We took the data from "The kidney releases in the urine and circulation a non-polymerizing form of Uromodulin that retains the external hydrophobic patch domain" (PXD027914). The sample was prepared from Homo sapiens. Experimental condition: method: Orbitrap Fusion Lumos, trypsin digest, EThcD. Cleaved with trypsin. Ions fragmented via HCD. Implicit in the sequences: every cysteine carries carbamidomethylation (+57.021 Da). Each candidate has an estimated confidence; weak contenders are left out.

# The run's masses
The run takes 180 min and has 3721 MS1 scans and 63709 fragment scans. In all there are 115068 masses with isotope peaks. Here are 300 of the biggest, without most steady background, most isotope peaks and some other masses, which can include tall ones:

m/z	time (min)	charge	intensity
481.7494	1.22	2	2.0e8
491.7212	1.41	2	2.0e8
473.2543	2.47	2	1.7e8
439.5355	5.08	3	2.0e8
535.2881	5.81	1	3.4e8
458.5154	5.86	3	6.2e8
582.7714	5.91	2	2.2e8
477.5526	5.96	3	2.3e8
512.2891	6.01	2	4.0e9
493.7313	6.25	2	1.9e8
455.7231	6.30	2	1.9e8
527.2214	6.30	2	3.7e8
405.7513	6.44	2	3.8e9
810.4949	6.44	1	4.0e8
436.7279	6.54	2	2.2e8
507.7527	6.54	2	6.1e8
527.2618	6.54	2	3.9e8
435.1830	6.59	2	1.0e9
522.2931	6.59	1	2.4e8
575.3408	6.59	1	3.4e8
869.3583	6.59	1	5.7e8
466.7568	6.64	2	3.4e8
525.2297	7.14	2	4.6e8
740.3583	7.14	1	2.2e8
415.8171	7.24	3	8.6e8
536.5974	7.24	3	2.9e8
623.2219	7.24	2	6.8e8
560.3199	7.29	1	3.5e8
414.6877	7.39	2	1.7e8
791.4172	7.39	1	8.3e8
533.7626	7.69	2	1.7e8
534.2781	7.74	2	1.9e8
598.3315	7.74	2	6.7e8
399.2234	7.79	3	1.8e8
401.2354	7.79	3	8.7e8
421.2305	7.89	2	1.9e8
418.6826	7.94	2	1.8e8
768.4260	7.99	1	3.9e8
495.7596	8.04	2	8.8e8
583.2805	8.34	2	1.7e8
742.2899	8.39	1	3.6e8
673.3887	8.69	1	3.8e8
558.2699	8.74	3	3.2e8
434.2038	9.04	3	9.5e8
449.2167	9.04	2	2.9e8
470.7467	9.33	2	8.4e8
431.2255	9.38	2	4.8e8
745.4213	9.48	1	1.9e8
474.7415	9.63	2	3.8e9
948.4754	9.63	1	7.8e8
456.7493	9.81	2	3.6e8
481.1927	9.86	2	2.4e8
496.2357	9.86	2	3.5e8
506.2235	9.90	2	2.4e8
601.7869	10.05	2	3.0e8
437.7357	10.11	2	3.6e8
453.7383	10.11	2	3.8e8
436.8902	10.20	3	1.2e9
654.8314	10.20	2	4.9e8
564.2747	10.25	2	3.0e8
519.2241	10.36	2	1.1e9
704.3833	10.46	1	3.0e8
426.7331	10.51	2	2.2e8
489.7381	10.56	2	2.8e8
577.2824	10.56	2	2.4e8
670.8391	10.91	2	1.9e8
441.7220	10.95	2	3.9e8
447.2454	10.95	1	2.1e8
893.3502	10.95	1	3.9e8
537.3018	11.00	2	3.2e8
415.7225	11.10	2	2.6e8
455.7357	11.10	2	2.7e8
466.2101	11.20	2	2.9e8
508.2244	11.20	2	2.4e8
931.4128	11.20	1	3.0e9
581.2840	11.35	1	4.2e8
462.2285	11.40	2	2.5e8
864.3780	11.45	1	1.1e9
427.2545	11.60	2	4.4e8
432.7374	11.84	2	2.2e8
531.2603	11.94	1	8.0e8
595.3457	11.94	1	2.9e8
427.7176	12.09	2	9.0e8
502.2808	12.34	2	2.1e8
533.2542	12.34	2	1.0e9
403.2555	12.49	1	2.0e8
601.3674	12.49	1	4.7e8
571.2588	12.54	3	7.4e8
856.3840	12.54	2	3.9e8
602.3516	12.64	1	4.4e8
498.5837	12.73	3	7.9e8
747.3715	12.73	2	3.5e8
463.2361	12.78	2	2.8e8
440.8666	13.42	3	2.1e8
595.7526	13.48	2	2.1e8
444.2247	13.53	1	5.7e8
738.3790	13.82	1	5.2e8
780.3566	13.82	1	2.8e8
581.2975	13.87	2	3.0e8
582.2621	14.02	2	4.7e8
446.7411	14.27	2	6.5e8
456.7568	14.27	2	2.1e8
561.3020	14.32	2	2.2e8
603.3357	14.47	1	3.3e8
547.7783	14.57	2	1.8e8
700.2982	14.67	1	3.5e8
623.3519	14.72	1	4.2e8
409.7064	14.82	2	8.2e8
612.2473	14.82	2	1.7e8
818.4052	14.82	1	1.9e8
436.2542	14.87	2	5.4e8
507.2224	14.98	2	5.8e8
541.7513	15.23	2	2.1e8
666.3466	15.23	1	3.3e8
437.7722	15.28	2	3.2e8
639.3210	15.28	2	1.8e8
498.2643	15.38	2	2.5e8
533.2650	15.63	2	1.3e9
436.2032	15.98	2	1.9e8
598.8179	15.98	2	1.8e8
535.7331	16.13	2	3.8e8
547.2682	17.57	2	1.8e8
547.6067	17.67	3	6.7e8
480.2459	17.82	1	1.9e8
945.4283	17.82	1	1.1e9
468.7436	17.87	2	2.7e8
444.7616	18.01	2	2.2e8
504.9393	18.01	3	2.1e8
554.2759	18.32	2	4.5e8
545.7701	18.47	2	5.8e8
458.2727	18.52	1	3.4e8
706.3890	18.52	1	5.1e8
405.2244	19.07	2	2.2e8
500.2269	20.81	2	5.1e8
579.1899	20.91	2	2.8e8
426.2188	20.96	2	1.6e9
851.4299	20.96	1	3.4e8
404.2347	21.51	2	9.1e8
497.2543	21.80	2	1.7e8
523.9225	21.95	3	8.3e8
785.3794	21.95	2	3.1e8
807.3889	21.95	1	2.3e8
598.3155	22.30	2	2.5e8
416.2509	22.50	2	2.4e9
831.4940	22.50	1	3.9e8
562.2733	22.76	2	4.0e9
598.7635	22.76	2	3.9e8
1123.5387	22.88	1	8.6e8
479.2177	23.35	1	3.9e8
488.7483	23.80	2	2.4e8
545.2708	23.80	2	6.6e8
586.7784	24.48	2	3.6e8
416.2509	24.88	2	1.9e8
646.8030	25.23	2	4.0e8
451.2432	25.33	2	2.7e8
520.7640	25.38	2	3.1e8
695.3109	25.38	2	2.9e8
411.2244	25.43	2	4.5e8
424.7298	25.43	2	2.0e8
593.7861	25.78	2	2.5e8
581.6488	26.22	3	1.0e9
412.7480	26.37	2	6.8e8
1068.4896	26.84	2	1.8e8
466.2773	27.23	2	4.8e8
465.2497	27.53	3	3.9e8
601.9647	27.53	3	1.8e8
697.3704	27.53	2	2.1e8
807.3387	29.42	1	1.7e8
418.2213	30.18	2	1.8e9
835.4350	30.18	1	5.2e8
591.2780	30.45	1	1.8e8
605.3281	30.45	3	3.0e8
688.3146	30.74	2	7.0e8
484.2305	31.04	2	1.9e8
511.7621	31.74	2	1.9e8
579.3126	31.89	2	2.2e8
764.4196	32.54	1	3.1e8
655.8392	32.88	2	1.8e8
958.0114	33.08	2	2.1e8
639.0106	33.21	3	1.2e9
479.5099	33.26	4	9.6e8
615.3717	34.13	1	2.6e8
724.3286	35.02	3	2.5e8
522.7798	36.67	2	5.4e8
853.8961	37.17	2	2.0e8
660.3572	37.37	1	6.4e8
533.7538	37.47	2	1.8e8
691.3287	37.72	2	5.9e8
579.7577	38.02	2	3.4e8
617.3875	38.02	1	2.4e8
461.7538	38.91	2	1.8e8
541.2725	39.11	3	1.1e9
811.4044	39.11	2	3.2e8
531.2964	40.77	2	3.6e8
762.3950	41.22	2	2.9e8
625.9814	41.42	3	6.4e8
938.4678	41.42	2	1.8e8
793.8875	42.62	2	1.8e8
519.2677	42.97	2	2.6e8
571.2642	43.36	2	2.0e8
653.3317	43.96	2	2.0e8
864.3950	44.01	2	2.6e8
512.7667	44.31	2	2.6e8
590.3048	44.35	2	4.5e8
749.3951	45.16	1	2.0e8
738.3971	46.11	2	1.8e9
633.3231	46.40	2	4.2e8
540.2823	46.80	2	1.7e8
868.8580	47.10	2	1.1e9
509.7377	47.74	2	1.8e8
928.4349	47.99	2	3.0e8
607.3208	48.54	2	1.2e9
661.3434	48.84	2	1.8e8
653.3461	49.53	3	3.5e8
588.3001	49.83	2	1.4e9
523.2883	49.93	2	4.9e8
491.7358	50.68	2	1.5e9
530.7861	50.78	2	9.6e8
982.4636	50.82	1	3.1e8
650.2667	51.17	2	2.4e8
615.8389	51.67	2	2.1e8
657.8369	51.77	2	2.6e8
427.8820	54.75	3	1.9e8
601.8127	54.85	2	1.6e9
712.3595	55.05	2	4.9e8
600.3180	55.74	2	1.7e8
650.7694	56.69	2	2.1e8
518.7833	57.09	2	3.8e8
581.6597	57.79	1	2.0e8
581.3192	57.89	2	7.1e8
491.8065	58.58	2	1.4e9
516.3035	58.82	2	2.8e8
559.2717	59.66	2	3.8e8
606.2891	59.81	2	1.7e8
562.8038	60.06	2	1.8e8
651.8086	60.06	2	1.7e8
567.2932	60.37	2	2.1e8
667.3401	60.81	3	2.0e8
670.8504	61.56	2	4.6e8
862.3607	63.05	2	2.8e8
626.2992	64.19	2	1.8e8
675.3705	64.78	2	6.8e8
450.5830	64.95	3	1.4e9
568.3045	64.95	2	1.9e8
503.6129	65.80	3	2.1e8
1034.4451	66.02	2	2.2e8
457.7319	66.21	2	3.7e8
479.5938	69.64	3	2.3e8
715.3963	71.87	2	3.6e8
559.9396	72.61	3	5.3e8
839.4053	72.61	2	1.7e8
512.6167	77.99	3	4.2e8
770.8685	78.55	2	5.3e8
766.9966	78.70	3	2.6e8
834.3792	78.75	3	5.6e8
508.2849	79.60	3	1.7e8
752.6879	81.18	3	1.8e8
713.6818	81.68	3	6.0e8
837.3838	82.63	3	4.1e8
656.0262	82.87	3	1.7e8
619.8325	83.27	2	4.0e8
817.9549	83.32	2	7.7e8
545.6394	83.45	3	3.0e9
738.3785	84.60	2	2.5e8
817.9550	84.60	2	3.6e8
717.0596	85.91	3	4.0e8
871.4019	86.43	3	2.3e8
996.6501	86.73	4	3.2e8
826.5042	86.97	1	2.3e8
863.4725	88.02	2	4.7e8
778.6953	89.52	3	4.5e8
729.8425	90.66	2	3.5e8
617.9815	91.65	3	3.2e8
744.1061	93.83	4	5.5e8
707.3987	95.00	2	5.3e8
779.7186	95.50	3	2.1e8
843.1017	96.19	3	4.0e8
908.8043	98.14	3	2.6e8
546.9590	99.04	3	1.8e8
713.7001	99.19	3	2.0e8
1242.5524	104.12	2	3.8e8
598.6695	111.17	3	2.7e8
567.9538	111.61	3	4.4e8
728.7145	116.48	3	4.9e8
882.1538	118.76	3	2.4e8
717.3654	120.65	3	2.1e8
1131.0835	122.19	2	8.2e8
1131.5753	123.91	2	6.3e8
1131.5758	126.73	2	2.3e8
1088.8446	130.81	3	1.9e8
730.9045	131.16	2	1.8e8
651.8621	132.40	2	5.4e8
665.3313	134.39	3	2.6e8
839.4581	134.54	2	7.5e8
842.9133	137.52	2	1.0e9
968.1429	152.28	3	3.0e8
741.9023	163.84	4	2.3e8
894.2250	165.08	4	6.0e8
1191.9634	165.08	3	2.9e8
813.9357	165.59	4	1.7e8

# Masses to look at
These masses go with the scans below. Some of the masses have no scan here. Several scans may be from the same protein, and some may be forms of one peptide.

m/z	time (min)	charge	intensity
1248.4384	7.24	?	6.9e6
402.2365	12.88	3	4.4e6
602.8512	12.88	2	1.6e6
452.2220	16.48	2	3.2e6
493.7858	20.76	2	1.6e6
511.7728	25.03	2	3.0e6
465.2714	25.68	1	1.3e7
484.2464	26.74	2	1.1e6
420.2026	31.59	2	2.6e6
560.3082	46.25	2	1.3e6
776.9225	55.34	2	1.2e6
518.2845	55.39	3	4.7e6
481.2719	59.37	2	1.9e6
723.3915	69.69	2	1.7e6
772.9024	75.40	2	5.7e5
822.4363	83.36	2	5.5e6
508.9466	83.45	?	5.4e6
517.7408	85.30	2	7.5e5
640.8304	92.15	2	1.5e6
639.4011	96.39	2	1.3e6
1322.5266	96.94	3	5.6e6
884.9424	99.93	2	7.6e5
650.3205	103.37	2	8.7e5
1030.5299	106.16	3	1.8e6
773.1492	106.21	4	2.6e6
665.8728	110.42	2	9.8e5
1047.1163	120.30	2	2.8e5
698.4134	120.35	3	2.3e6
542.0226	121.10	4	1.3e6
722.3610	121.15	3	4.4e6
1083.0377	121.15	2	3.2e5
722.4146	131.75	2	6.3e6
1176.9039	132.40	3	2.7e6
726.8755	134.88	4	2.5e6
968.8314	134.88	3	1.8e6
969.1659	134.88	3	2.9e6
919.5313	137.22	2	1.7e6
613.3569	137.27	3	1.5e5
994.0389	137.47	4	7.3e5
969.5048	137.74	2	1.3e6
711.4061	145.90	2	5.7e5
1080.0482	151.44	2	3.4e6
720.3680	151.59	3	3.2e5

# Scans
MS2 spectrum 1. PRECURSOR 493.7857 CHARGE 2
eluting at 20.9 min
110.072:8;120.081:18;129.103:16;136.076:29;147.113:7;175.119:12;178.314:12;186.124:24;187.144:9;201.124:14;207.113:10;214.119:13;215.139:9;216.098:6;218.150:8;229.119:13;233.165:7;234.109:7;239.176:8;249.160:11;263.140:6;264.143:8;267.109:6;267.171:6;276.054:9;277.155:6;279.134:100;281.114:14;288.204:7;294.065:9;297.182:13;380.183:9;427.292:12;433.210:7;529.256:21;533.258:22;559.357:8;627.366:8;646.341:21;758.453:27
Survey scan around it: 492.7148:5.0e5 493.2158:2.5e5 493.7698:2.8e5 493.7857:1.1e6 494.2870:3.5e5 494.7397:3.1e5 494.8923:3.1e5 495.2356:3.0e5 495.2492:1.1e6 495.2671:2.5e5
Annotation:
ion	m/z
y1 +R	175.119
y2 +I	288.204
y5 +TGI	559.357
y7 +AQ	758.453
b2 +VE	229.119
a2	201.124
Possible sequences:
- VEAQTGIIR (85%)

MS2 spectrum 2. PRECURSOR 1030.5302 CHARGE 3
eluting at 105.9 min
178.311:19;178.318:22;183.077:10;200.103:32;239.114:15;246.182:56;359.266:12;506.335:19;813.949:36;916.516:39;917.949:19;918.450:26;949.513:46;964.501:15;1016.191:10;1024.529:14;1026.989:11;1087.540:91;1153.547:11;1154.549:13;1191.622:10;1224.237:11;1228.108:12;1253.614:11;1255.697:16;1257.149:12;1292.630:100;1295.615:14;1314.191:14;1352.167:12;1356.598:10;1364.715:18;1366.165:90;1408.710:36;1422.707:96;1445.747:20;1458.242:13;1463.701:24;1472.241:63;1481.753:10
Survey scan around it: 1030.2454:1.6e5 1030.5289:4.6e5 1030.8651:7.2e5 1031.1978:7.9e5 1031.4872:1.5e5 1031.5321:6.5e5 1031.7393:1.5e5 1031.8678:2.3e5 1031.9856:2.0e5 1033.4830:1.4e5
Annotation:
ion	m/z
y2 +VK	246.182
y3 +I	359.266
y4 +F	506.335
y8	916.516
y11 +PLE	1255.697
y14²⁺ +TNR	813.949
y16²⁺ +RD	949.513
y21²⁺	1191.622
y22²⁺ +M	1257.149
y25²⁺ +YTL	1445.747
b2 +AQ	200.103
b13	1463.701
b16²⁺ +TNR	917.949
b19²⁺ +PLE	1087.540
b22²⁺ +PPS	1228.108
b23²⁺ +E	1292.630
b24²⁺ +F	1366.165
b25²⁺ +I	1422.707
b26²⁺ +V	1472.241
b2-NH3	183.077
prec-H2O³⁺	1024.529
b16²⁺ M+1	918.450
Possible sequences:
- AQYTLMAQAVDRDTNRPLEPPSEFIVK (90%)

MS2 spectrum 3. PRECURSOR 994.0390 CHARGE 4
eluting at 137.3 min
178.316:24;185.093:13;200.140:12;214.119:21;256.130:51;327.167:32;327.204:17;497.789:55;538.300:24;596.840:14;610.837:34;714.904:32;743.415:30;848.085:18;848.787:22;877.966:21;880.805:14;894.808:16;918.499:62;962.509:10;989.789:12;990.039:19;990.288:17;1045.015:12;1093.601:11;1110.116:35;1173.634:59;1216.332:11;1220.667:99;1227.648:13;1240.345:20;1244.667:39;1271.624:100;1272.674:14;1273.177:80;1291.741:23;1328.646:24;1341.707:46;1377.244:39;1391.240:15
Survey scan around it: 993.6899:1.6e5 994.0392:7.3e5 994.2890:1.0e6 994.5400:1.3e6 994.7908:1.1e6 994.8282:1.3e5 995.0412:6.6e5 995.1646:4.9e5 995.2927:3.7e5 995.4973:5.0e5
Annotation:
ion	m/z
y9²⁺	497.789
y11 +PE	1220.667
y11²⁺	610.837
y19²⁺	1110.116
y22²⁺ +PGD	1244.667
y23²⁺ +G	1273.177
y24²⁺ +H	1341.707
y24³⁺	894.808
y25²⁺ +V	1391.240
y32³⁺	1173.634
y33³⁺ +K	1216.332
b2 +[+42.0106]-AA	185.093
b3 +A	256.130
b4 +A	327.167
b11	1093.601
b12²⁺ +V	596.840
b13 +V	1291.741
b14²⁺ +H	714.904
b15²⁺ +G	743.415
b18²⁺ +PGD	877.966
b25³⁺	880.805
b26²⁺ +I	1377.244
b26³⁺	918.499
b10-H2O	962.509
b11-H2O²⁺	538.300
prec-NH3⁴⁺	989.789
internal AK	200.140
internal AAA	214.119
prec-NH3⁴⁺ M+1	990.039
prec-NH3⁴⁺ M+2	990.288
Possible sequences:
- [+42.0106]-AAAAKPNNLSLVVHGPGDLRLENYPIPEPGPNEVLLR (90%)

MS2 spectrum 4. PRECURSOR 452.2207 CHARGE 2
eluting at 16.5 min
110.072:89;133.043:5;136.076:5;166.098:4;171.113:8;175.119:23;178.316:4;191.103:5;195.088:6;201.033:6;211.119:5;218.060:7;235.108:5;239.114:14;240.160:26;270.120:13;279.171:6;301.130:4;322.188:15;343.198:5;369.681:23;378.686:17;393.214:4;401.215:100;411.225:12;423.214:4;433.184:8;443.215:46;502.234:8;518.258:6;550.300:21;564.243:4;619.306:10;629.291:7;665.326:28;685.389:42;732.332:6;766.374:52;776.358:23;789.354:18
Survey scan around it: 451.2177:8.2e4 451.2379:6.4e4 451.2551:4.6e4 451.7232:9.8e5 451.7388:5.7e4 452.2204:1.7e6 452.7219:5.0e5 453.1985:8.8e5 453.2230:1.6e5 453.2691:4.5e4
Annotation:
ion	m/z
y2 +RF	322.188
y4 +LD	550.300
y5 +D	665.326
y6 +T	766.374
b2 +HT	239.114
b6²⁺	369.681
b5-H2O	564.243
a2	211.119
prec-H2O²⁺	443.215
imm H	110.072
Possible sequences:
- HTDLDRF (99%)

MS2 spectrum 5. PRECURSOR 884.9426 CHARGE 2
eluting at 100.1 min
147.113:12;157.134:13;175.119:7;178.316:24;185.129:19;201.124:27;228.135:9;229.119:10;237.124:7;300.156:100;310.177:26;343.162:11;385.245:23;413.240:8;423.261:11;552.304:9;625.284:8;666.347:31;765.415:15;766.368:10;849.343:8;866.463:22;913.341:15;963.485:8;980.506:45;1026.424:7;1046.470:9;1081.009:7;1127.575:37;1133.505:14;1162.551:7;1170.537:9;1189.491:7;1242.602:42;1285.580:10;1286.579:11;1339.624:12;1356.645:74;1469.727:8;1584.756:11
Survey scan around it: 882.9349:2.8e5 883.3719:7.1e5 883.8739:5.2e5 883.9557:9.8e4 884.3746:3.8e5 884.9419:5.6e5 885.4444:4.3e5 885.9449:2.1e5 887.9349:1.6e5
Annotation:
ion	m/z
y1 +K	147.113
y2 +Y	310.177
y3 +I	423.261
y4 +E	552.304
y5 +N	666.347
y6 +V	765.415
y7 +T	866.463
y8 +N	980.506
y9 +F	1127.575
y10 +D	1242.602
y11 +N	1356.645
y12 +I	1469.727
y13 +D	1584.756
b2 +LA	185.129
b3 +D	300.156
b4 +I	413.240
y8-NH3	963.485
y11-NH3	1339.624
b6-NH3	625.284
a2	157.134
a4	385.245
internal TV	201.124
internal IN	228.135
internal DI	229.119
internal DIN	343.162
Possible sequences:
- LADINDFNTVNEIYK (99%)

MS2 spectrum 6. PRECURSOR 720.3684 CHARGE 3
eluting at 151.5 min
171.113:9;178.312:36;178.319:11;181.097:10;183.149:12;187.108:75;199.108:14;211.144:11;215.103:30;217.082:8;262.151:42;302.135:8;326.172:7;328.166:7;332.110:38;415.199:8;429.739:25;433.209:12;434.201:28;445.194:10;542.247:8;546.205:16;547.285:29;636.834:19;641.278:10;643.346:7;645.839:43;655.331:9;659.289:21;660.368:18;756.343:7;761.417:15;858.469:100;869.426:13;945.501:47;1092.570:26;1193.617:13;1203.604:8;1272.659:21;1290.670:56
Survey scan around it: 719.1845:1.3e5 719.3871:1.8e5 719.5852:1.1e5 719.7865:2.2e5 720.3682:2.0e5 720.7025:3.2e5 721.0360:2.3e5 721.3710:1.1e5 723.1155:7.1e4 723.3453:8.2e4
Annotation:
ion	m/z
y2 +SR	262.151
y4 +GD	434.201
y5 +L	547.285
y6 +L	660.368
y7 +T	761.417
y8 +P	858.469
y8²⁺	429.739
y9 +S	945.501
y10 +F	1092.570
y11 +T	1193.617
y12 +P	1290.670
y12²⁺	645.839
b2 +N[+0.9840]V	215.103
b3 +S	302.135
b5 +ED	546.205
b6 +L	659.289
b7 +P	756.343
b8 +L	869.426
y6-NH3	643.346
y12-H2O	1272.659
y12-H2O²⁺	636.834
b6-H2O	641.278
a2	187.108
internal LG	171.113
internal PT-H2O	181.097
internal LP-CO	183.149
internal PT	199.108
internal LP	211.144
internal SE	217.082
internal DLP	326.172
internal SED	332.110
internal PTFS	433.209
internal SEDL	445.194
Possible sequences:
- N[+0.9840]VSEDLPLPTFSPTLLGDSR (95%)

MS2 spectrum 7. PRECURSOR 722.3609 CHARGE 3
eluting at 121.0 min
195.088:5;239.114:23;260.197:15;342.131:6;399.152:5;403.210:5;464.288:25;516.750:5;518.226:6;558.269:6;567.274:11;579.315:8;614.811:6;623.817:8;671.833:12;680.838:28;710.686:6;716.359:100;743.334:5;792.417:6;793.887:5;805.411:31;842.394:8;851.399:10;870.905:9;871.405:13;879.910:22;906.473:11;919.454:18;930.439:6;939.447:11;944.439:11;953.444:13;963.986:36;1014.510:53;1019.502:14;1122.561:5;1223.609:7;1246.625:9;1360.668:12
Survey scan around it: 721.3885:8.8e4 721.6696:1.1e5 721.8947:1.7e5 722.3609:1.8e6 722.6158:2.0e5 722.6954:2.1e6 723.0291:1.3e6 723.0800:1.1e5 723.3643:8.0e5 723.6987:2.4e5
Annotation:
ion	m/z
y2 +IK	260.197
y4 +GF	464.288
y5 +D	579.315
y7 +PE	805.411
y7²⁺	403.210
y8 +N	919.454
y13²⁺	792.417
y15²⁺ +LD	906.473
y16²⁺ +D	963.986
y17²⁺ +T	1014.510
b2 +HT	239.114
b8²⁺	516.750
b9²⁺ +T	567.274
b10 +I	1246.625
b10²⁺	623.817
b11 +N	1360.668
b11²⁺	680.838
b13²⁺ +PE	793.887
b14²⁺ +D	851.399
b15²⁺ +G	879.910
b16²⁺ +F	953.444
b9-H2O²⁺	558.269
b10-H2O²⁺	614.811
b11-H2O²⁺	671.833
b14-H2O²⁺	842.394
b15-H2O²⁺	870.905
b16-H2O²⁺	944.439
prec-H2O³⁺	716.359
internal PED	342.131
internal PEDG	399.152
b15-H2O²⁺ M+1	871.405
Possible sequences:
- HTDLDRFFTINPEDGFIK (99%)

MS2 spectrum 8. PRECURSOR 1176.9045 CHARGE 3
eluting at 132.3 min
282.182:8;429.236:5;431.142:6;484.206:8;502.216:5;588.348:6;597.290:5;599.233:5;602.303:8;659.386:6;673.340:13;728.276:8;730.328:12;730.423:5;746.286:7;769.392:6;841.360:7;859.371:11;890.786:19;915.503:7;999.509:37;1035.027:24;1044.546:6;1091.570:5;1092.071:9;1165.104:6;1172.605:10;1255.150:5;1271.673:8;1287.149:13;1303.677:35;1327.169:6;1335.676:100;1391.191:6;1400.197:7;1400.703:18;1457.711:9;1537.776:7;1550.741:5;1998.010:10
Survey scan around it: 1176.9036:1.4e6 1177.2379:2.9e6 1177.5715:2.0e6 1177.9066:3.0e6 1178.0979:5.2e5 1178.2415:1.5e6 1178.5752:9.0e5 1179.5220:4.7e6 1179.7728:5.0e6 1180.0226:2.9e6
Annotation:
ion	m/z
y6	588.348
y7 +A	659.386
y8 +A	730.423
y10 +NA	915.503
y11 +E	1044.546
y12 +Q	1172.605
y13 +V	1271.673
y15 +HE	1537.776
y15²⁺	769.392
y19	1998.010
y19²⁺	999.509
y20²⁺ +A	1035.027
y21²⁺ +L	1091.570
y22²⁺ +F	1165.104
y24²⁺ +PM[+15.9949]	1287.149
y25²⁺ +P	1335.676
y26²⁺ +E	1400.197
y27²⁺ +D	1457.711
y29²⁺ +DA	1550.741
b4	429.236
b7 +DAD	730.328
b8 +E	859.371
y24-CH4SO²⁺	1255.150
y25-CH4SO²⁺	1303.677
y25-NH3²⁺	1327.169
y26-H2O²⁺	1391.191
b3-H2O	282.182
b6-H2O	597.290
b8-H2O	841.360
internal EDAD	431.142
internal PPM[+15.9949]FL	602.303
internal PPM[+15.9949]FLA	673.340
y21²⁺ M+1	1092.071
y26²⁺ M+1	1400.703
Possible sequences:
- ISVEDADEPPM[+15.9949]FLAPSYIHEVQENAAAGTVVGR (99%)

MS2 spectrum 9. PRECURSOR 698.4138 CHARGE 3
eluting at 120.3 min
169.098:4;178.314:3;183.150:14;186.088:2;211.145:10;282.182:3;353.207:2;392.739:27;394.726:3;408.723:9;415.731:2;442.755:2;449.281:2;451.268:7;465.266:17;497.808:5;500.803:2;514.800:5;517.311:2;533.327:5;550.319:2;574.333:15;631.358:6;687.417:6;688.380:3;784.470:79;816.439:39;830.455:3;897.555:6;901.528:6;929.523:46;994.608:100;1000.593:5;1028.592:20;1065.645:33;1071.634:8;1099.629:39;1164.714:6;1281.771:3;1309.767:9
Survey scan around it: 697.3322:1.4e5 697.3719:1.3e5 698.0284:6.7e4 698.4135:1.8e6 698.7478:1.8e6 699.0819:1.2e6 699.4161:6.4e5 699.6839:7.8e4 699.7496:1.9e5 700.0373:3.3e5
Annotation:
ion	m/z
y5	517.311
y6 +G	574.333
y7 +L	687.417
y8 +P	784.470
y8²⁺	392.739
y9 +L	897.555
y9²⁺	449.281
y10 +P	994.608
y10²⁺	497.808
y11 +A	1065.645
y11²⁺	533.327
y12 +V	1164.714
b5	631.358
b6 +G	688.380
b7 +Q	816.439
b7²⁺	408.723
b8 +L	929.523
b8²⁺	465.266
b9 +V	1028.592
b9²⁺	514.800
b10 +A	1099.629
b10²⁺	550.319
b12 +PL	1309.767
a8	901.528
a9	1000.593
a10	1071.634
a12	1281.771
internal AP	169.098
internal PL-CO	183.150
internal GQ	186.088
internal PL	211.145
internal APL	282.182
Possible sequences:
- VREFVGQLVAPLPLGTGALR (99%)

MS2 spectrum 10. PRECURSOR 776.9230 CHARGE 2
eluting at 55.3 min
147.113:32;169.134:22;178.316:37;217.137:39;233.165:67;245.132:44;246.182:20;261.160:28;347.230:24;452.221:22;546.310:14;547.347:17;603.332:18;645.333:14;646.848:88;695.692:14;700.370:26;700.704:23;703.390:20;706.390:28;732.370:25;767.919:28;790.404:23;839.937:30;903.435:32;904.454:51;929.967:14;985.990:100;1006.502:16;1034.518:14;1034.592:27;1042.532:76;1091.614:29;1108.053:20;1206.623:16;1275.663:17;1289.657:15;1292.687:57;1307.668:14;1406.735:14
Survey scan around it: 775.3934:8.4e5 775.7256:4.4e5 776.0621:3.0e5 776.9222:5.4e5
Annotation:
ion	m/z
y1 +K	147.113
y2 +V	246.182
y3 +T	347.230
y5 +TV	547.347
y9	1034.592
y10 +G	1091.614
y10²⁺	546.310
y11²⁺ +N	603.332
y12 +S	1292.687
y12²⁺	646.848
y13²⁺ +I	703.390
b2 +FI	261.160
b9	1006.502
b11 +TV	1206.623
b12 +T	1307.668
b13 +V	1406.735
y12-NH3	1275.663
b12-H2O	1289.657
a2	233.165
prec-H2O²⁺	767.919
Possible sequences:
- FISNGPFKDTVTVK (99%)

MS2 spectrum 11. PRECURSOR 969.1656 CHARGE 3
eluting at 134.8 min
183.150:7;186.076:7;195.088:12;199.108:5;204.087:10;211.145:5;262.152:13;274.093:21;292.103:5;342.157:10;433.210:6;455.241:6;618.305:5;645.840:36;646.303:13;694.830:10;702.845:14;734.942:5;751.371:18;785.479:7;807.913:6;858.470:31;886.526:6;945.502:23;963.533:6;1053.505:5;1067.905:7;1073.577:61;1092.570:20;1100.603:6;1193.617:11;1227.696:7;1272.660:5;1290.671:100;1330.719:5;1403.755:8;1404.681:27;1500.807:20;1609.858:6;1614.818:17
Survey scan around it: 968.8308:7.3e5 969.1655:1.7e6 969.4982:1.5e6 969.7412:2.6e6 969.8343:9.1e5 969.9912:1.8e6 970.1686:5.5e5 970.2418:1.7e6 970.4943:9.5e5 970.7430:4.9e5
Annotation:
ion	m/z
y2 +SR	262.152
y8	858.470
y9 +S	945.502
y10 +F	1092.570
y11 +T	1193.617
y12 +P	1290.671
y12²⁺	645.840
y13 +L	1403.755
y14 +P	1500.807
b2 +GH	195.088
b3 +F	342.157
b4 +I	455.241
b5 +Y	618.305
b11²⁺	646.303
b12 +L	1404.681
b12²⁺	702.845
b13²⁺ +P	751.371
b14 +L	1614.818
b14²⁺	807.913
y12-H2O	1272.660
internal LP-CO	183.150
internal PT	199.108
internal LP	211.145
internal PTFS	433.210
Possible sequences:
- GHFIYKN[+0.9840]VSEDLPLPTFSPTLLGDSR as its M+1 isotope (90%)

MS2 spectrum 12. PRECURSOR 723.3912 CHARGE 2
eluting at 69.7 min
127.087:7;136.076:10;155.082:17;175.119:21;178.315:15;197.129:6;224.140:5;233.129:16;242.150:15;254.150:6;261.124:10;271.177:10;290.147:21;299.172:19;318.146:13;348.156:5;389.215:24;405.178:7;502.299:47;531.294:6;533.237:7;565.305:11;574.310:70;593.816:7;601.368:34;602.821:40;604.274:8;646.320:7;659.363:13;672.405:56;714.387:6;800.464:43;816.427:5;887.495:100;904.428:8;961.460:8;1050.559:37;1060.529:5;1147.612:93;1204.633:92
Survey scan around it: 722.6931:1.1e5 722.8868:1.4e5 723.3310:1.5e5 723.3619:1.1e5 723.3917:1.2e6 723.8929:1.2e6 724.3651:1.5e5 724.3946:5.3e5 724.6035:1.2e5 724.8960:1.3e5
Annotation:
ion	m/z
y1 +R	175.119
y2 +D	290.147
y3 +V	389.215
y4 +L	502.299
y5 +V	601.368
y6 +A	672.405
y7 +Q	800.464
y8 +S	887.495
y9 +Y	1050.559
y10 +P	1147.612
y10²⁺	574.310
y11 +G	1204.633
y11²⁺	602.821
y12²⁺ +I	659.363
b3 +GAI	242.150
b4 +G	299.172
b7 +PYS	646.320
y10-H2O²⁺	565.305
y11-H2O²⁺	593.816
b3-H2O	224.140
a4	271.177
prec-H2O²⁺	714.387
internal GP-CO	127.087
internal GP	155.082
internal PY-CO	233.129
internal PY	261.124
internal GPY	318.146
internal PYS	348.156
internal GPYS	405.178
imm Y	136.076
Possible sequences:
- GAIGPYSQAVLVDR (99%)

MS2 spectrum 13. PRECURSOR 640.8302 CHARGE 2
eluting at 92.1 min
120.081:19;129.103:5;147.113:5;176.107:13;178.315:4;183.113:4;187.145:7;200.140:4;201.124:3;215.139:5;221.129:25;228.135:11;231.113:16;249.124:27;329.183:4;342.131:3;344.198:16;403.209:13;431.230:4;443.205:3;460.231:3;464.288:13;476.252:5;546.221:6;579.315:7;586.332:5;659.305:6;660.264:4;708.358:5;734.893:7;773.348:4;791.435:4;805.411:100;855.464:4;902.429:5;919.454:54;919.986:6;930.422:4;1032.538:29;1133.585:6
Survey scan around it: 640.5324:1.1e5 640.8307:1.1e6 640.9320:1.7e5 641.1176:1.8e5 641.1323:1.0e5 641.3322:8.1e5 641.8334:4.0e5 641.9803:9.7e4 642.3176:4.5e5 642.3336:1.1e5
Compared with scan 7, the neutral mass is about 884.42 Da lighter. The peaks in common include that scan's y4, y5, y7, y7²⁺ and y8. Shifted by that mass: scan 7's b11 to 476.252 (b4 here).
Annotation:
ion	m/z
y1 +K	147.113
y4 +GFI	464.288
y5 +D	579.315
y6 +E	708.358
y7 +P	805.411
y7²⁺	403.209
y8 +N	919.454
y8²⁺	460.231
y9 +I	1032.538
y10 +T	1133.585
b2 +FT	249.124
b4 +IN	476.252
y1-H2O	129.103
y8-NH3	902.429
b2-H2O	231.113
b3-H2O	344.198
a2	221.129
internal TI-CO	187.145
internal IN-CO	200.140
internal TI	215.139
internal IN	228.135
internal TIN	329.183
internal PED	342.131
internal PEDGF	546.221
internal PEDGFI	659.305
imm F	120.081
Possible sequences:
- FTINPEDGFIK (99%)

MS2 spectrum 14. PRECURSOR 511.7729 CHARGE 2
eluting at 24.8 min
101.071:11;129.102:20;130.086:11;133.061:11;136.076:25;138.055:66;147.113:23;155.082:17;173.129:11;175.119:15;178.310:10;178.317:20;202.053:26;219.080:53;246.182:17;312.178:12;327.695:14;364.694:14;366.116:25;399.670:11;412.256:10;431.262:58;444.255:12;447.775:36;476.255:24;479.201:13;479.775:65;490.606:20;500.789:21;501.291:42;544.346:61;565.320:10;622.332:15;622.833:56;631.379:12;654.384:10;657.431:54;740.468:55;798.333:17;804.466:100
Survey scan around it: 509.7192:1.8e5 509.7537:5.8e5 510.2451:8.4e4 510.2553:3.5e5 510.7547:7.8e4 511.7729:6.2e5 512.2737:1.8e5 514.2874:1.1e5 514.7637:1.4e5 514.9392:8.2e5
Annotation:
ion	m/z
y1 +K	147.113
y2 +V	246.182
y4 +GQ	431.262
y5 +L	544.346
y6 +L	657.431
y7 +M[+15.9949]	804.466
y8²⁺ +M[+15.9949]	476.255
b2 +AM[+15.9949]	219.080
b3 +M[+15.9949]	366.116
b4 +L	479.201
y1-H2O	129.102
y1-NH3	130.086
y7-CH4SO	740.468
y8-CH4SO²⁺	444.255
b2-CH4SO	155.082
prec-CH4SO²⁺	479.775
internal LLGQ	412.256
imm Q	101.071
Possible sequences:
- AM[+15.9949]M[+15.9949]LLGQVK (99%)

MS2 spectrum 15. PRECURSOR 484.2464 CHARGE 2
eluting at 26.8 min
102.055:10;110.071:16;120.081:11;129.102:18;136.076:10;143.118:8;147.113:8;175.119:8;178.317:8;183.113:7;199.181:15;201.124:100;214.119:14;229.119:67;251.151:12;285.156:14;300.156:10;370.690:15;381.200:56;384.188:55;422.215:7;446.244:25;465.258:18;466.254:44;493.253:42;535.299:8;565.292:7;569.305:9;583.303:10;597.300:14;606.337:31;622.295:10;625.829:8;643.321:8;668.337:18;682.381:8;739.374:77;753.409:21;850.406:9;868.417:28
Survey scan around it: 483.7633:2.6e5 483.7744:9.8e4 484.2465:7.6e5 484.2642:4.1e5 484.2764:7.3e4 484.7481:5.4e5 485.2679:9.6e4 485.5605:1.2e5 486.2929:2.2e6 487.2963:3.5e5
Annotation:
ion	m/z
y3 +HID	384.188
y5 +NV	597.300
y6 +A	668.337
y7 +A	739.374
y8 +E	868.417
b2 +VE	229.119
b3 +A	300.156
y8-H2O	850.406
a2	201.124
internal NV	214.119
internal HI	251.151
internal ANV	285.156
internal ANVH	422.215
imm E	102.055
imm H	110.071
Possible sequences:
- VEAANVHID (99%)

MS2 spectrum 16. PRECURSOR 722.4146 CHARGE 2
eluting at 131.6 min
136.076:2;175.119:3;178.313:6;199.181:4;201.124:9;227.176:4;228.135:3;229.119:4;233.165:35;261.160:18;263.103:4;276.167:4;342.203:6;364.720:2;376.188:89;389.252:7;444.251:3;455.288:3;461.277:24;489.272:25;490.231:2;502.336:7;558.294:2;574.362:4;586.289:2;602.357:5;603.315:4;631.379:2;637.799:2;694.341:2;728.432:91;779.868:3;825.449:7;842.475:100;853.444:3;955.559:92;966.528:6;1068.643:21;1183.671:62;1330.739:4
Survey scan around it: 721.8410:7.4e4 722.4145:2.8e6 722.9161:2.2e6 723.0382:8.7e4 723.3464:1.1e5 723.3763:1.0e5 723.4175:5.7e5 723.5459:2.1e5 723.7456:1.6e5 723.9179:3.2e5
Annotation:
ion	m/z
y1 +R	175.119
y2 +T	276.167
y3 +I	389.252
y4 +I	502.336
y5 +E	631.379
y6 +P	728.432
y6²⁺	364.720
y7 +N	842.475
y8 +I	955.559
y9 +I	1068.643
y10 +D	1183.671
y11 +F	1330.739
b2 +LF	261.160
b3 +D	376.188
b4 +I	489.272
b5 +I	602.357
y7-NH3	825.449
a2	233.165
a4	461.277
a5	574.362
internal II-CO	199.181
internal DI-CO	201.124
internal II	227.176
internal IN	228.135
internal DI	229.119
internal FD	263.103
internal DII	342.203
Possible sequences:
- LFDIINPEIITR (99%)

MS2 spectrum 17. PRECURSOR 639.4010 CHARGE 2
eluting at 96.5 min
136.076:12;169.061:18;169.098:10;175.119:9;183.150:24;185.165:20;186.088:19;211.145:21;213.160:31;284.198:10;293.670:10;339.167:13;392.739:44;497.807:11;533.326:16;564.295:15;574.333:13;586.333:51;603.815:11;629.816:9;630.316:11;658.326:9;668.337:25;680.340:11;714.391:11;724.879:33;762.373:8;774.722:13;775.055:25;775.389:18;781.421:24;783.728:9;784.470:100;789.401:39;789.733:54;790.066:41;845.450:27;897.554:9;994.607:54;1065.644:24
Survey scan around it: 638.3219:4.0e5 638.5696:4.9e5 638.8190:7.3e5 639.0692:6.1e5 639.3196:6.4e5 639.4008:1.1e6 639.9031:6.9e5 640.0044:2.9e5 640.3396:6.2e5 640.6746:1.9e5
Compared with scan 9, this peptide measures about 815.43 Da lighter. Shared peaks include that scan's y6, y8, y8²⁺, y9, y10, y10²⁺, y11 and y11²⁺. Shifted by that mass: that scan's b9 to 213.160 (b2 here), b10 to 284.198 (b3 here).
Annotation:
ion	m/z
y1 +R	175.119
y6	574.333
y8 +PL	784.470
y8²⁺	392.739
y9 +L	897.554
y10 +P	994.607
y10²⁺	497.807
y11 +A	1065.644
y11²⁺	533.326
b2 +LV	213.160
b3 +A	284.198
a2	185.165
Possible sequences:
- LVAPLPLGTGALR (99%)

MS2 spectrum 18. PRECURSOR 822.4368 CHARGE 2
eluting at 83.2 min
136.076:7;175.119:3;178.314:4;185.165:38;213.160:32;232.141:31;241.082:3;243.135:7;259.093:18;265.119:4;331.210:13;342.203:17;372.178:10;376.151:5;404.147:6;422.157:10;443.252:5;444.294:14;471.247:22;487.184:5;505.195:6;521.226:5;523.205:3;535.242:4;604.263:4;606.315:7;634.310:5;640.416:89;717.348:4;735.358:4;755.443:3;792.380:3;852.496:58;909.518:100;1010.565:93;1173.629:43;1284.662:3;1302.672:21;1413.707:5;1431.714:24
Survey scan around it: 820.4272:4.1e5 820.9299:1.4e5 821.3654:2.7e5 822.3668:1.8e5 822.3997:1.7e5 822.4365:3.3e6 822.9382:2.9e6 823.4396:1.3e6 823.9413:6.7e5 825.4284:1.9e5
Annotation:
ion	m/z
y1 +R	175.119
y2 +G	232.141
y3 +V	331.210
y4 +L	444.294
y6 +PV	640.416
y7 +D	755.443
y8 +P	852.496
y9 +G	909.518
y10 +T	1010.565
y11 +Y	1173.629
y12 +E	1302.672
y13 +E	1431.714
b2 +VI	213.160
b3 +E	342.203
b4 +E	471.247
b5 +Y	634.310
b6 +T	735.358
b7 +G	792.380
y12-H2O	1284.662
y13-H2O	1413.707
b6-H2O	717.348
a2	185.165
a4	443.252
a5	606.315
internal EE-H2O	241.082
internal IE	243.135
internal EE	259.093
internal YT	265.119
internal IEE	372.178
internal EEY-H2O	404.147
internal EEY	422.157
internal EEYT	523.205
internal IEEY	535.242
imm Y	136.076
Possible sequences:
- VIEEYTGPDPVLVGR (99%)

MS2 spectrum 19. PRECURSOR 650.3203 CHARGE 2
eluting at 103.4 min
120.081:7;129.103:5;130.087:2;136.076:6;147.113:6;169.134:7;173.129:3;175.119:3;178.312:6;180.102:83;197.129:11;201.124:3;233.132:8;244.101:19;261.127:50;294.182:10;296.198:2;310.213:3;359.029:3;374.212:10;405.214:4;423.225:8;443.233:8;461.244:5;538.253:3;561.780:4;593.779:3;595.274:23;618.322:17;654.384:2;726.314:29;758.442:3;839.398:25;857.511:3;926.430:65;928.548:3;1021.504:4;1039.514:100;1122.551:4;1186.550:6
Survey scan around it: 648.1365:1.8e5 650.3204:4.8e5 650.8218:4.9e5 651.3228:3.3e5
Annotation:
ion	m/z
y1 +K	147.113
y2 +F	294.182
y3 +E	423.225
y4 +D	538.253
y5 +G	595.274
y6 +M	726.314
y7 +L	839.398
y8 +S	926.430
y9 +L	1039.514
y10 +M[+15.9949]	1186.550
y10²⁺	593.779
b2 +LM[+15.9949]	261.127
b3 +L	374.212
b4 +S	461.244
y1-H2O	129.103
y1-NH3	130.087
y3-H2O	405.214
y9-H2O	1021.504
y10-CH4SO	1122.551
y10-CH4SO²⁺	561.780
b2-CH4SO	197.129
b3-CH4SO	310.213
b4-H2O	443.233
a2	233.132
prec-CH4SO²⁺	618.322
internal LS-CO	173.129
internal LS	201.124
imm F	120.081
Possible sequences:
- LM[+15.9949]LSLMGDEFK (99%)

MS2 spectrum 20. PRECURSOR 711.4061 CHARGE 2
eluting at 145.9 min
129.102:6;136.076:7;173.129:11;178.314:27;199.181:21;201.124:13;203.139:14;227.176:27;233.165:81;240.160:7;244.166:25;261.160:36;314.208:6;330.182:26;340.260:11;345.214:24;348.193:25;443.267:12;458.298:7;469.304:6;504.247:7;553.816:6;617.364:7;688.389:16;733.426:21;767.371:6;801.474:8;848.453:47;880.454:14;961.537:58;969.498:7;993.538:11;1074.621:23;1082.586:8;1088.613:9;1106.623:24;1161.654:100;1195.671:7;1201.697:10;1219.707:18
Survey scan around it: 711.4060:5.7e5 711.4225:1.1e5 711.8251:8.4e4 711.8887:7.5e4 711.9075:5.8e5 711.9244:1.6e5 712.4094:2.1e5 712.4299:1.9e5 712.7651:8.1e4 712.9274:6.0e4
Annotation:
ion	m/z
y2 +PK	244.166
y3 +T	345.214
y4 +I	458.298
y6 +FQ	733.426
y7 +D	848.453
y8 +L	961.537
y9 +L	1074.621
y10 +S	1161.654
b2 +FL	261.160
b3 +S	348.193
y1-H2O	129.102
b3-H2O	330.182
b4-H2O	443.267
a2	233.165
internal LS-CO	173.129
internal LL-CO	199.181
internal LS	201.124
internal LL	227.176
internal LSL	314.208
internal LDFQ	504.247
Possible sequences:
- FLSLLDFQITPK (99%)

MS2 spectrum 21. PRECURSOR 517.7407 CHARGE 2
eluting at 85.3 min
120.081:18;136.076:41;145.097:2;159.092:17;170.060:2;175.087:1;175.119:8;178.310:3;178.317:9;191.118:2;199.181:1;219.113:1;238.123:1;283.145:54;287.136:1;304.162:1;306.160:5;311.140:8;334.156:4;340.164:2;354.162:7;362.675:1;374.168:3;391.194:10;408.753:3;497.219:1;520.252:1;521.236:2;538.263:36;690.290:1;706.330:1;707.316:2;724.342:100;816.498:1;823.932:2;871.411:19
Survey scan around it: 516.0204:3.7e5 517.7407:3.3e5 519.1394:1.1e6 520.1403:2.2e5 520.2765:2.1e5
Annotation:
ion	m/z
y1 +R	175.119
y2 +E	304.162
y3 +S	391.194
y4 +F	538.263
y5 +W	724.342
y5²⁺	362.675
y6 +F	871.411
b2 +YF	311.140
b3 +W	497.219
y2-NH3	287.136
y3-NH3	374.168
y4-H2O	520.252
y4-NH3	521.236
y5-H2O	706.330
y5-NH3	707.316
y5-NH3²⁺	354.162
a2	283.145
internal FW-CO	306.160
internal FW	334.156
imm F	120.081
imm Y	136.076
imm W	159.092
Possible sequences:
- YFWFSER (99%)

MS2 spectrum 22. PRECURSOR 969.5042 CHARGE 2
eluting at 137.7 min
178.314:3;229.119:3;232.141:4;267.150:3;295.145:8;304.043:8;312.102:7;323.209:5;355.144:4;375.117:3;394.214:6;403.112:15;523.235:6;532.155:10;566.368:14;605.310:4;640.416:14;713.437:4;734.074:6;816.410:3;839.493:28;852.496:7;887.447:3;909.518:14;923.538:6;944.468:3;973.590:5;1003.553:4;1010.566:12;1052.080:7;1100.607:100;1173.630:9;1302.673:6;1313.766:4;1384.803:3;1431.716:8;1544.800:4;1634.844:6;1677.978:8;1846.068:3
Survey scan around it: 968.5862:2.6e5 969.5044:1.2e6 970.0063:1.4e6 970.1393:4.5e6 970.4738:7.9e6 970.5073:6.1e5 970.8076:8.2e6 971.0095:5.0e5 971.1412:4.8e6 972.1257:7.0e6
Compared with scan 18, this peptide measures about 294.13 Da heavier. Shared peaks include that scan's y2, y6, y8, y9, y10, y11, y12 and y13.
Annotation:
ion	m/z
y2 +GR	232.141
y6	640.416
y8 +PD	852.496
y9 +G	909.518
y10 +T	1010.566
y11 +Y	1173.630
y12 +E	1302.673
y13 +E	1431.716
y14 +I	1544.800
b2 +FF	295.145
b3 +V	394.214
a2	267.150
Possible sequences:
- FFVIEEYTGPDPVLVGR (99%)

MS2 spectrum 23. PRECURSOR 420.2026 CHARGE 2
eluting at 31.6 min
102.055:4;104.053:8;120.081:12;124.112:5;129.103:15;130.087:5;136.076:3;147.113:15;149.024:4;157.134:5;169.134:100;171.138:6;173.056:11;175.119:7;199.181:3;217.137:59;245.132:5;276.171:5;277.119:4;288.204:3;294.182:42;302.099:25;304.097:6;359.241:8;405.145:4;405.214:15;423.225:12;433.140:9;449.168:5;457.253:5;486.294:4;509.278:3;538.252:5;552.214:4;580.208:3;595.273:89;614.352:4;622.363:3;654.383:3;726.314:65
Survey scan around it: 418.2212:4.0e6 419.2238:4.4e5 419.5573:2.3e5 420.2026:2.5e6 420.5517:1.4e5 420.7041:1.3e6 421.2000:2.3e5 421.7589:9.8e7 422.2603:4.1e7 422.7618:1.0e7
Compared with scan 19, the neutral mass is about 460.24 Da lighter. The peaks in common include that scan's y1, y2, y3, y4, y5 and y6.
Annotation:
ion	m/z
y1 +K	147.113
y2 +F	294.182
y3 +E	423.225
y4 +D	538.252
y5 +G	595.273
y6 +M	726.314
b2 +LM	245.132
y1-H2O	129.103
y1-NH3	130.087
y2-H2O	276.171
y3-H2O	405.214
a2	217.137
internal GD	173.056
internal EF	277.119
internal GDE	302.099
internal MGD	304.097
internal MGDE	433.140
internal GDEF	449.168
imm E	102.055
imm M	104.053
imm F	120.081
Possible sequences:
- LMGDEFK (99%)

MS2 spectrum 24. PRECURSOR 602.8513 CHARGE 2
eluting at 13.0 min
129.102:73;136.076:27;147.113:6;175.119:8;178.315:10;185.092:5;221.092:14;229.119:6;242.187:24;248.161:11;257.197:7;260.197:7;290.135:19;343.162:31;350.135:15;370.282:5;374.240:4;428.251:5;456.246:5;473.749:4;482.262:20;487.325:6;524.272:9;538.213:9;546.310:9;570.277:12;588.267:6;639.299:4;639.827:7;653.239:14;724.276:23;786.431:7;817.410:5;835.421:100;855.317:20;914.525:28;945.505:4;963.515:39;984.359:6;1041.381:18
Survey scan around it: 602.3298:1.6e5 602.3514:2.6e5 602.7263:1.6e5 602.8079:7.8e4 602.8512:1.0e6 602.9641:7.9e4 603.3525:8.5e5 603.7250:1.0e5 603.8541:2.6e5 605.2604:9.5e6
Annotation:
ion	m/z
y1 +K	147.113
y2 +T	248.161
y4 +FE	524.272
y5 +D	639.299
y7 +PV	835.421
y8 +K	963.515
y8²⁺	482.262
y9²⁺ +K	546.310
b2 +LK	242.187
b3 +K	370.282
y1-H2O	129.102
y7-H2O	817.410
y8-H2O	945.505
y8-NH3²⁺	473.749
internal PVDFE	588.267
Possible sequences:
- LKKPVDFETK (99%)

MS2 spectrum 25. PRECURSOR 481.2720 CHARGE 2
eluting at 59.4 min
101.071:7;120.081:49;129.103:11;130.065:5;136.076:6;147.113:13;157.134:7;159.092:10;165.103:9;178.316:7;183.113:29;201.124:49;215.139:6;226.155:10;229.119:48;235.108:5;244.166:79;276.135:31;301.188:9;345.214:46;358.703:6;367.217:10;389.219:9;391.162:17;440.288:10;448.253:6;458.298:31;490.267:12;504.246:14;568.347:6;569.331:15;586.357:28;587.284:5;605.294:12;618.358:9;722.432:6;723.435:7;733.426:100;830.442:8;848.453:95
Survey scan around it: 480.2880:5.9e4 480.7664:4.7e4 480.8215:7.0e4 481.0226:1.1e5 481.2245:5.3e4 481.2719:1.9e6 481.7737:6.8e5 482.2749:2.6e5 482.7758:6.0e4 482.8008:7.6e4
Relative to scan 20, the neutral mass is about 460.27 Da lighter. Recurring here: scan 20's y2, y3, y4, y6 and y7.
Annotation:
ion	m/z
y1 +K	147.113
y2 +P	244.166
y3 +T	345.214
y4 +I	458.298
y5 +Q	586.357
y6 +F	733.426
y6²⁺	367.217
y7 +D	848.453
b2 +LD	229.119
b4 +FQ	504.246
y1-H2O	129.103
y2-H2O	226.155
y4-H2O	440.288
y5-H2O	568.347
y5-NH3	569.331
y6-NH3²⁺	358.703
y7-H2O	830.442
a2	201.124
internal IT	215.139
internal FQ	276.135
internal FQI	389.219
internal DFQ	391.162
internal FQIT	490.267
imm Q	101.071
imm F	120.081
Possible sequences:
- LDFQITPK (99%)

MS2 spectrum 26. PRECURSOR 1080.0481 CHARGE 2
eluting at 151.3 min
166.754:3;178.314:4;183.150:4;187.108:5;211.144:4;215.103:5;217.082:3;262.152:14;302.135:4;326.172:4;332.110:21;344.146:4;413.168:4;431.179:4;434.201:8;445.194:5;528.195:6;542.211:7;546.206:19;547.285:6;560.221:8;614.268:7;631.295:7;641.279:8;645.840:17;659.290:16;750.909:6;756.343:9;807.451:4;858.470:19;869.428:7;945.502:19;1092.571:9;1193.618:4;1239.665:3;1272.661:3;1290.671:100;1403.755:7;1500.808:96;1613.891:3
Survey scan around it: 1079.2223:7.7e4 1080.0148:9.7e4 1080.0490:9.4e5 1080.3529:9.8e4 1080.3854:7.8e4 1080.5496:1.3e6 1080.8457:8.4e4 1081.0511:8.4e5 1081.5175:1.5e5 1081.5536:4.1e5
The same neutral mass as scan 6, at another charge and at about the same time. Shared peaks include scan 6's y4, y5, y8, y9, y10, y11, y12 and y12²⁺.
Annotation:
ion	m/z
y2 +SR	262.152
y4 +GD	434.201
y5 +L	547.285
y8 +PTL	858.470
y9 +S	945.502
y10 +F	1092.571
y11 +T	1193.618
y12 +P	1290.671
y12²⁺	645.840
y13 +L	1403.755
y14 +P	1500.808
y14²⁺	750.909
y15 +L	1613.891
y15²⁺	807.451
b2 +N[+0.9840]V	215.103
b3 +S	302.135
b4 +E	431.179
b5 +D	546.206
b6 +L	659.290
b7 +P	756.343
b8 +L	869.428
y12-H2O	1272.661
b4-H2O	413.168
b5-H2O	528.195
b6-H2O	641.279
a2	187.108
a6	631.295
internal LP-CO	183.150
internal LP	211.144
internal SE	217.082
internal DLP	326.172
internal SED	332.110
internal SEDL	445.194
Possible sequences:
- N[+0.9840]VSEDLPLPTFSPTLLGDSR (98%)

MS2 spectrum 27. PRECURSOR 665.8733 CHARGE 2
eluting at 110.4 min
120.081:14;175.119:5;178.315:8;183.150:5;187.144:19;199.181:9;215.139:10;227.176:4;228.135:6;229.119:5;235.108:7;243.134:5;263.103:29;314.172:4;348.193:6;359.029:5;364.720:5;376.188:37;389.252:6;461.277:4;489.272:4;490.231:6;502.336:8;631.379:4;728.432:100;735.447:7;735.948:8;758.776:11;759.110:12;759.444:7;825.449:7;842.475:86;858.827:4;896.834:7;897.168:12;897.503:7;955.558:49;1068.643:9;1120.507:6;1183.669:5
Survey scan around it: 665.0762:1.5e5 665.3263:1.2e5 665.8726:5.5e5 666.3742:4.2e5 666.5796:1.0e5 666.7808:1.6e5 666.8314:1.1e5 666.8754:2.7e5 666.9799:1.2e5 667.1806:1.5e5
Relative to scan 16, the neutral mass is about 113.08 Da lighter. Recurring here: scan 16's y4, y5, y6, y6²⁺, y7, y8, y9 and y10. Shifted by that mass: that scan's b3 to 263.103 (b2 here), b4 to 376.188 (b3 here), b5 to 489.272 (b4 here).
Annotation:
ion	m/z
y1 +R	175.119
y3 +IT	389.252
y4 +I	502.336
y5 +E	631.379
y6 +P	728.432
y6²⁺	364.720
y7 +N	842.475
y8 +I	955.558
y9 +I	1068.643
y10 +D	1183.669
b2 +FD	263.103
b3 +I	376.188
b4 +I	489.272
y7-NH3	825.449
a2	235.108
a3	348.193
a4	461.277
internal IT-CO	187.144
internal II-CO	199.181
internal IT	215.139
internal II	227.176
internal IN	228.135
internal DI	229.119
internal EI	243.134
imm F	120.081
Possible sequences:
- FDIINPEIITR (99%)

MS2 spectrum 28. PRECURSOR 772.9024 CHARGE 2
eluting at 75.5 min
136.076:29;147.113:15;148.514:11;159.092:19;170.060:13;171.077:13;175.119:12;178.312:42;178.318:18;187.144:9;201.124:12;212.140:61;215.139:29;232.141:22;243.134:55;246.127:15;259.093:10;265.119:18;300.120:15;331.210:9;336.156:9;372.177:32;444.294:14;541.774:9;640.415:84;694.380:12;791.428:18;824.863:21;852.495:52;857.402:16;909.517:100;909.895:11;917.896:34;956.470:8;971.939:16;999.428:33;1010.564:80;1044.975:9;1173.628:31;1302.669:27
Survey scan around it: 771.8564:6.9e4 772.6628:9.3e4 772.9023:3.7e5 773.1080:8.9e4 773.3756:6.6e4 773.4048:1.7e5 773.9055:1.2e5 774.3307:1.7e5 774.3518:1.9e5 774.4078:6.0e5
Compared with scan 18, this peptide measures about 99.07 Da lighter. Recurring here: scan 18's y3, y4, y6, y8, y9, y10, y11 and y12. Shifted by that mass: scan 18's b3 to 243.134 (b2 here), b4 to 372.177 (b3 here).
Annotation:
ion	m/z
y1 +R	175.119
y2 +G	232.141
y3 +V	331.210
y4 +L	444.294
y6 +PV	640.415
y8 +PD	852.495
y9 +G	909.517
y10 +T	1010.564
y11 +Y	1173.628
y12 +E	1302.669
b2 +IE	243.134
b3 +E	372.177
a2	215.139
internal EE	259.093
internal YT	265.119
imm Y	136.076
Possible sequences:
- IEEYTGPDPVLVGR (99%)

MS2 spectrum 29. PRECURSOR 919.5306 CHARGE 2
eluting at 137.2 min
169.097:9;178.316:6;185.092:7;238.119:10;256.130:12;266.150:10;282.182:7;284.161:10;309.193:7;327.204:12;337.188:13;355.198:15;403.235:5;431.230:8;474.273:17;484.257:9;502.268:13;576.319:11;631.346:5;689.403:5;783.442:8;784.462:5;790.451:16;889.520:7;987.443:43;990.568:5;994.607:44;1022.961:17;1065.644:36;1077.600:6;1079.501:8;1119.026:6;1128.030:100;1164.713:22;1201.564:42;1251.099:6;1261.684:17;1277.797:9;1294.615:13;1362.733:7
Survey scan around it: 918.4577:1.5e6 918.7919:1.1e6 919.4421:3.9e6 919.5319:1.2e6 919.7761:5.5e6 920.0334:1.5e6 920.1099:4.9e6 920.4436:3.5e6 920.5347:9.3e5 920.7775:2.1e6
Compared with scan 9, this peptide measures about 255.17 Da lighter. Shared peaks include that scan's y8, y10, y11 and y12.
Annotation:
ion	m/z
y8	784.462
y10 +PL	994.607
y11 +A	1065.644
y12 +V	1164.713
y13 +L	1277.797
Possible sequences:
- EFVGQLVAPLPLGTGALR (90%)

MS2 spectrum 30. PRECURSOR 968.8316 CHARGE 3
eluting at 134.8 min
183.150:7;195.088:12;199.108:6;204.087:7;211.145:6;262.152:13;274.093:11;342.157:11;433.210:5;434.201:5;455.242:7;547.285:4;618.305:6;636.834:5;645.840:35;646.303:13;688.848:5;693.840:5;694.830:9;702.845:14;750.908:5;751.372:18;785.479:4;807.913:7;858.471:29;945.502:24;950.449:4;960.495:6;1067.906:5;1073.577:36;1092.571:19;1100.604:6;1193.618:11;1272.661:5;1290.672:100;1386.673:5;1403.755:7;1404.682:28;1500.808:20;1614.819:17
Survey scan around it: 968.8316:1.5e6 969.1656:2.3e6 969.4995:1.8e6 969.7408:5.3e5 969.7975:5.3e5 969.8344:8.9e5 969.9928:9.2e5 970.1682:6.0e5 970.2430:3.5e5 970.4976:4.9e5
Compared with scan 6, the neutral mass is about 745.39 Da heavier. Recurring here: scan 6's y4, y5, y8, y9, y10, y11, y12 and y12²⁺. Moved by the same mass: that scan's b2 to 960.495 (b8 here), b6 to 1404.682 (b12 here), b8 to 1614.819 (b14 here).
Annotation:
ion	m/z
y2 +SR	262.152
y4 +GD	434.201
y5 +L	547.285
y8 +PTL	858.471
y9 +S	945.502
y10 +F	1092.571
y11 +T	1193.618
y12 +P	1290.672
y12²⁺	645.840
y13 +L	1403.755
y14 +P	1500.808
y14²⁺	750.908
b2 +GH	195.088
b3 +F	342.157
b4 +I	455.242
b5 +Y	618.305
b8 +KN[+0.9840]V	960.495
b11²⁺ +SED	646.303
b12 +L	1404.682
b12²⁺	702.845
b13²⁺ +P	751.372
b14 +L	1614.819
b14²⁺	807.913
y12-H2O	1272.661
y12-H2O²⁺	636.834
b12-H2O	1386.673
b12-H2O²⁺	693.840
internal LP-CO	183.150
internal PT	199.108
internal LP	211.145
internal PTFS	433.210
Possible sequences:
- GHFIYKN[+0.9840]VSEDLPLPTFSPTLLGDSR (95%)

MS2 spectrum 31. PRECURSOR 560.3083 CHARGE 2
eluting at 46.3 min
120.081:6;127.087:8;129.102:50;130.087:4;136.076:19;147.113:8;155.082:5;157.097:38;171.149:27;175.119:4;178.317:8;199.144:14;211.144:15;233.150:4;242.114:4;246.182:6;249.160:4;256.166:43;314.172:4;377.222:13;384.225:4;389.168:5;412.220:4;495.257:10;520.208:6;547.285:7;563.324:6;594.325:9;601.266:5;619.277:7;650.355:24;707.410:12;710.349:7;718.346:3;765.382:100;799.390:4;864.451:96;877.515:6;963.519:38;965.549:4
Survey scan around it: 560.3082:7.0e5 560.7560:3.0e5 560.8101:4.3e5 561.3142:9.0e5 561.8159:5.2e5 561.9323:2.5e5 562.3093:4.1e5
Annotation:
ion	m/z
y1 +K	147.113
y2 +V	246.182
y3 +M	377.222
y5 +SV	563.324
y6 +S	650.355
y7 +N[+0.9840]	765.382
y8 +V	864.451
y9 +V	963.519
b2 +GV	157.097
b3 +V	256.166
y1-NH3	130.087
a2	129.102
internal VV-CO	171.149
internal VV	199.144
internal VVN[+0.9840]	314.172
internal VN[+0.9840]SS	389.168
Possible sequences:
- GVVVN[+0.9840]SSVMVK (99%)

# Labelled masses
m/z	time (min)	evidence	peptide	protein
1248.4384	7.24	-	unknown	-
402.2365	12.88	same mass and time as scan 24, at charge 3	LKKPVDFETK	CDH11
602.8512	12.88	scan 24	LKKPVDFETK	CDH11
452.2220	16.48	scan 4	HTDLDRF	CDH11
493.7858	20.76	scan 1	VEAQTGIIR	CDH11
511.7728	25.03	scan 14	AM[+15.9949]M[+15.9949]LLGQVK	CETP
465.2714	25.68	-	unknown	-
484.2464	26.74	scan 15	VEAANVHID	CDH11 (or a close relative)
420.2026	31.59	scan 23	LMGDEFK	CETP
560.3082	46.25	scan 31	GVVVN[+0.9840]SSVMVK	CETP
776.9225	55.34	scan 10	FISNGPFKDTVTVK	CDH11
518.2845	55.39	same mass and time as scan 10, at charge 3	FISNGPFKDTVTVK	CDH11
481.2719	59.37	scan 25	LDFQITPK	CETP
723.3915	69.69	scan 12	GAIGPYSQAVLVDR	RIDA
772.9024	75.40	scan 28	IEEYTGPDPVLVGR	CDH11
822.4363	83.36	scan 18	VIEEYTGPDPVLVGR	CDH11
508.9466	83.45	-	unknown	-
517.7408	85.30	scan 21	YFWFSER	CETP
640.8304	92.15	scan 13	FTINPEDGFIK	CDH11
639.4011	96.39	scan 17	LVAPLPLGTGALR	VWA1
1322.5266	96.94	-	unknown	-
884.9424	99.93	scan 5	LADINDFNTVNEIYK	RIDA
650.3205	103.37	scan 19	LM[+15.9949]LSLMGDEFK	CETP
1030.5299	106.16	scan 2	AQYTLMAQAVDRDTNRPLEPPSEFIVK	CDH11
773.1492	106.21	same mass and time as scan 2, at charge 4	AQYTLMAQAVDRDTNRPLEPPSEFIVK	CDH11
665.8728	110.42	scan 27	FDIINPEIITR	CETP
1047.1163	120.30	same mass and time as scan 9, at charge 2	VREFVGQLVAPLPLGTGALR	VWA1
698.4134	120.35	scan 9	VREFVGQLVAPLPLGTGALR	VWA1
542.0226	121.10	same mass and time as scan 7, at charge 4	HTDLDRFFTINPEDGFIK	CDH11
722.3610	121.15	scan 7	HTDLDRFFTINPEDGFIK	CDH11
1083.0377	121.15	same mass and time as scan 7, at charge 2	HTDLDRFFTINPEDGFIK	CDH11
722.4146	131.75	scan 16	LFDIINPEIITR	CETP
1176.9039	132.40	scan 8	ISVEDADEPPM[+15.9949]FLAPSYIHEVQENAAAGTVVGR	CDH11
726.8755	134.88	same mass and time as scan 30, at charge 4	GHFIYKN[+0.9840]VSEDLPLPTFSPTLLGDSR	CETP
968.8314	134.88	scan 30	GHFIYKN[+0.9840]VSEDLPLPTFSPTLLGDSR	CETP
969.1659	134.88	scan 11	GHFIYKN[+0.9840]VSEDLPLPTFSPTLLGDSR as its M+1 isotope	CETP
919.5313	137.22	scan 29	EFVGQLVAPLPLGTGALR	VWA1
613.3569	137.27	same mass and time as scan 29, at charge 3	EFVGQLVAPLPLGTGALR	VWA1
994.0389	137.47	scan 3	[+42.0106]-AAAAKPNNLSLVVHGPGDLRLENYPIPEPGPNEVLLR	SORD
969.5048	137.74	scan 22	FFVIEEYTGPDPVLVGR	CDH11
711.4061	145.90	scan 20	FLSLLDFQITPK	CETP
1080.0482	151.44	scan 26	N[+0.9840]VSEDLPLPTFSPTLLGDSR	CETP
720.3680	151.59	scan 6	N[+0.9840]VSEDLPLPTFSPTLLGDSR	CETP

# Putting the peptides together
- Scans 1, 2, 4, 7, 8, 10, 13, 15, 18, 22, 24 and 28: 12 peptides of Cadherin-11 (CDH11, P55287). These scans cover residues 60-76, 122-148, 210-218, 331-340, 347-355, 358-404 and 424-441 of its 796 residues. 1 of the peptides could also come from a close relative.
- Scans 5 and 12: 2 peptides of 2-iminobutanoate/2-iminopropanoate deaminase (RIDA, P52758). These scans cover residues 16-29 and 83-97 of its 137 residues.
- Scans 6, 11, 14, 16, 19, 20, 21, 23, 25, 26, 27, 30 and 31: 11 peptides of Cholesteryl ester transfer protein (CETP, P11597). These scans cover residues 65-73, 251-276, 279-285, 300-310, 354-364, 398-409 and 457-468 of its 493 residues.
- Scans 9, 17 and 29: 3 peptides of von Willebrand factor A domain-containing protein 1 (VWA1, Q6PCB0). These scans cover residues 53-72 of its 445 residues.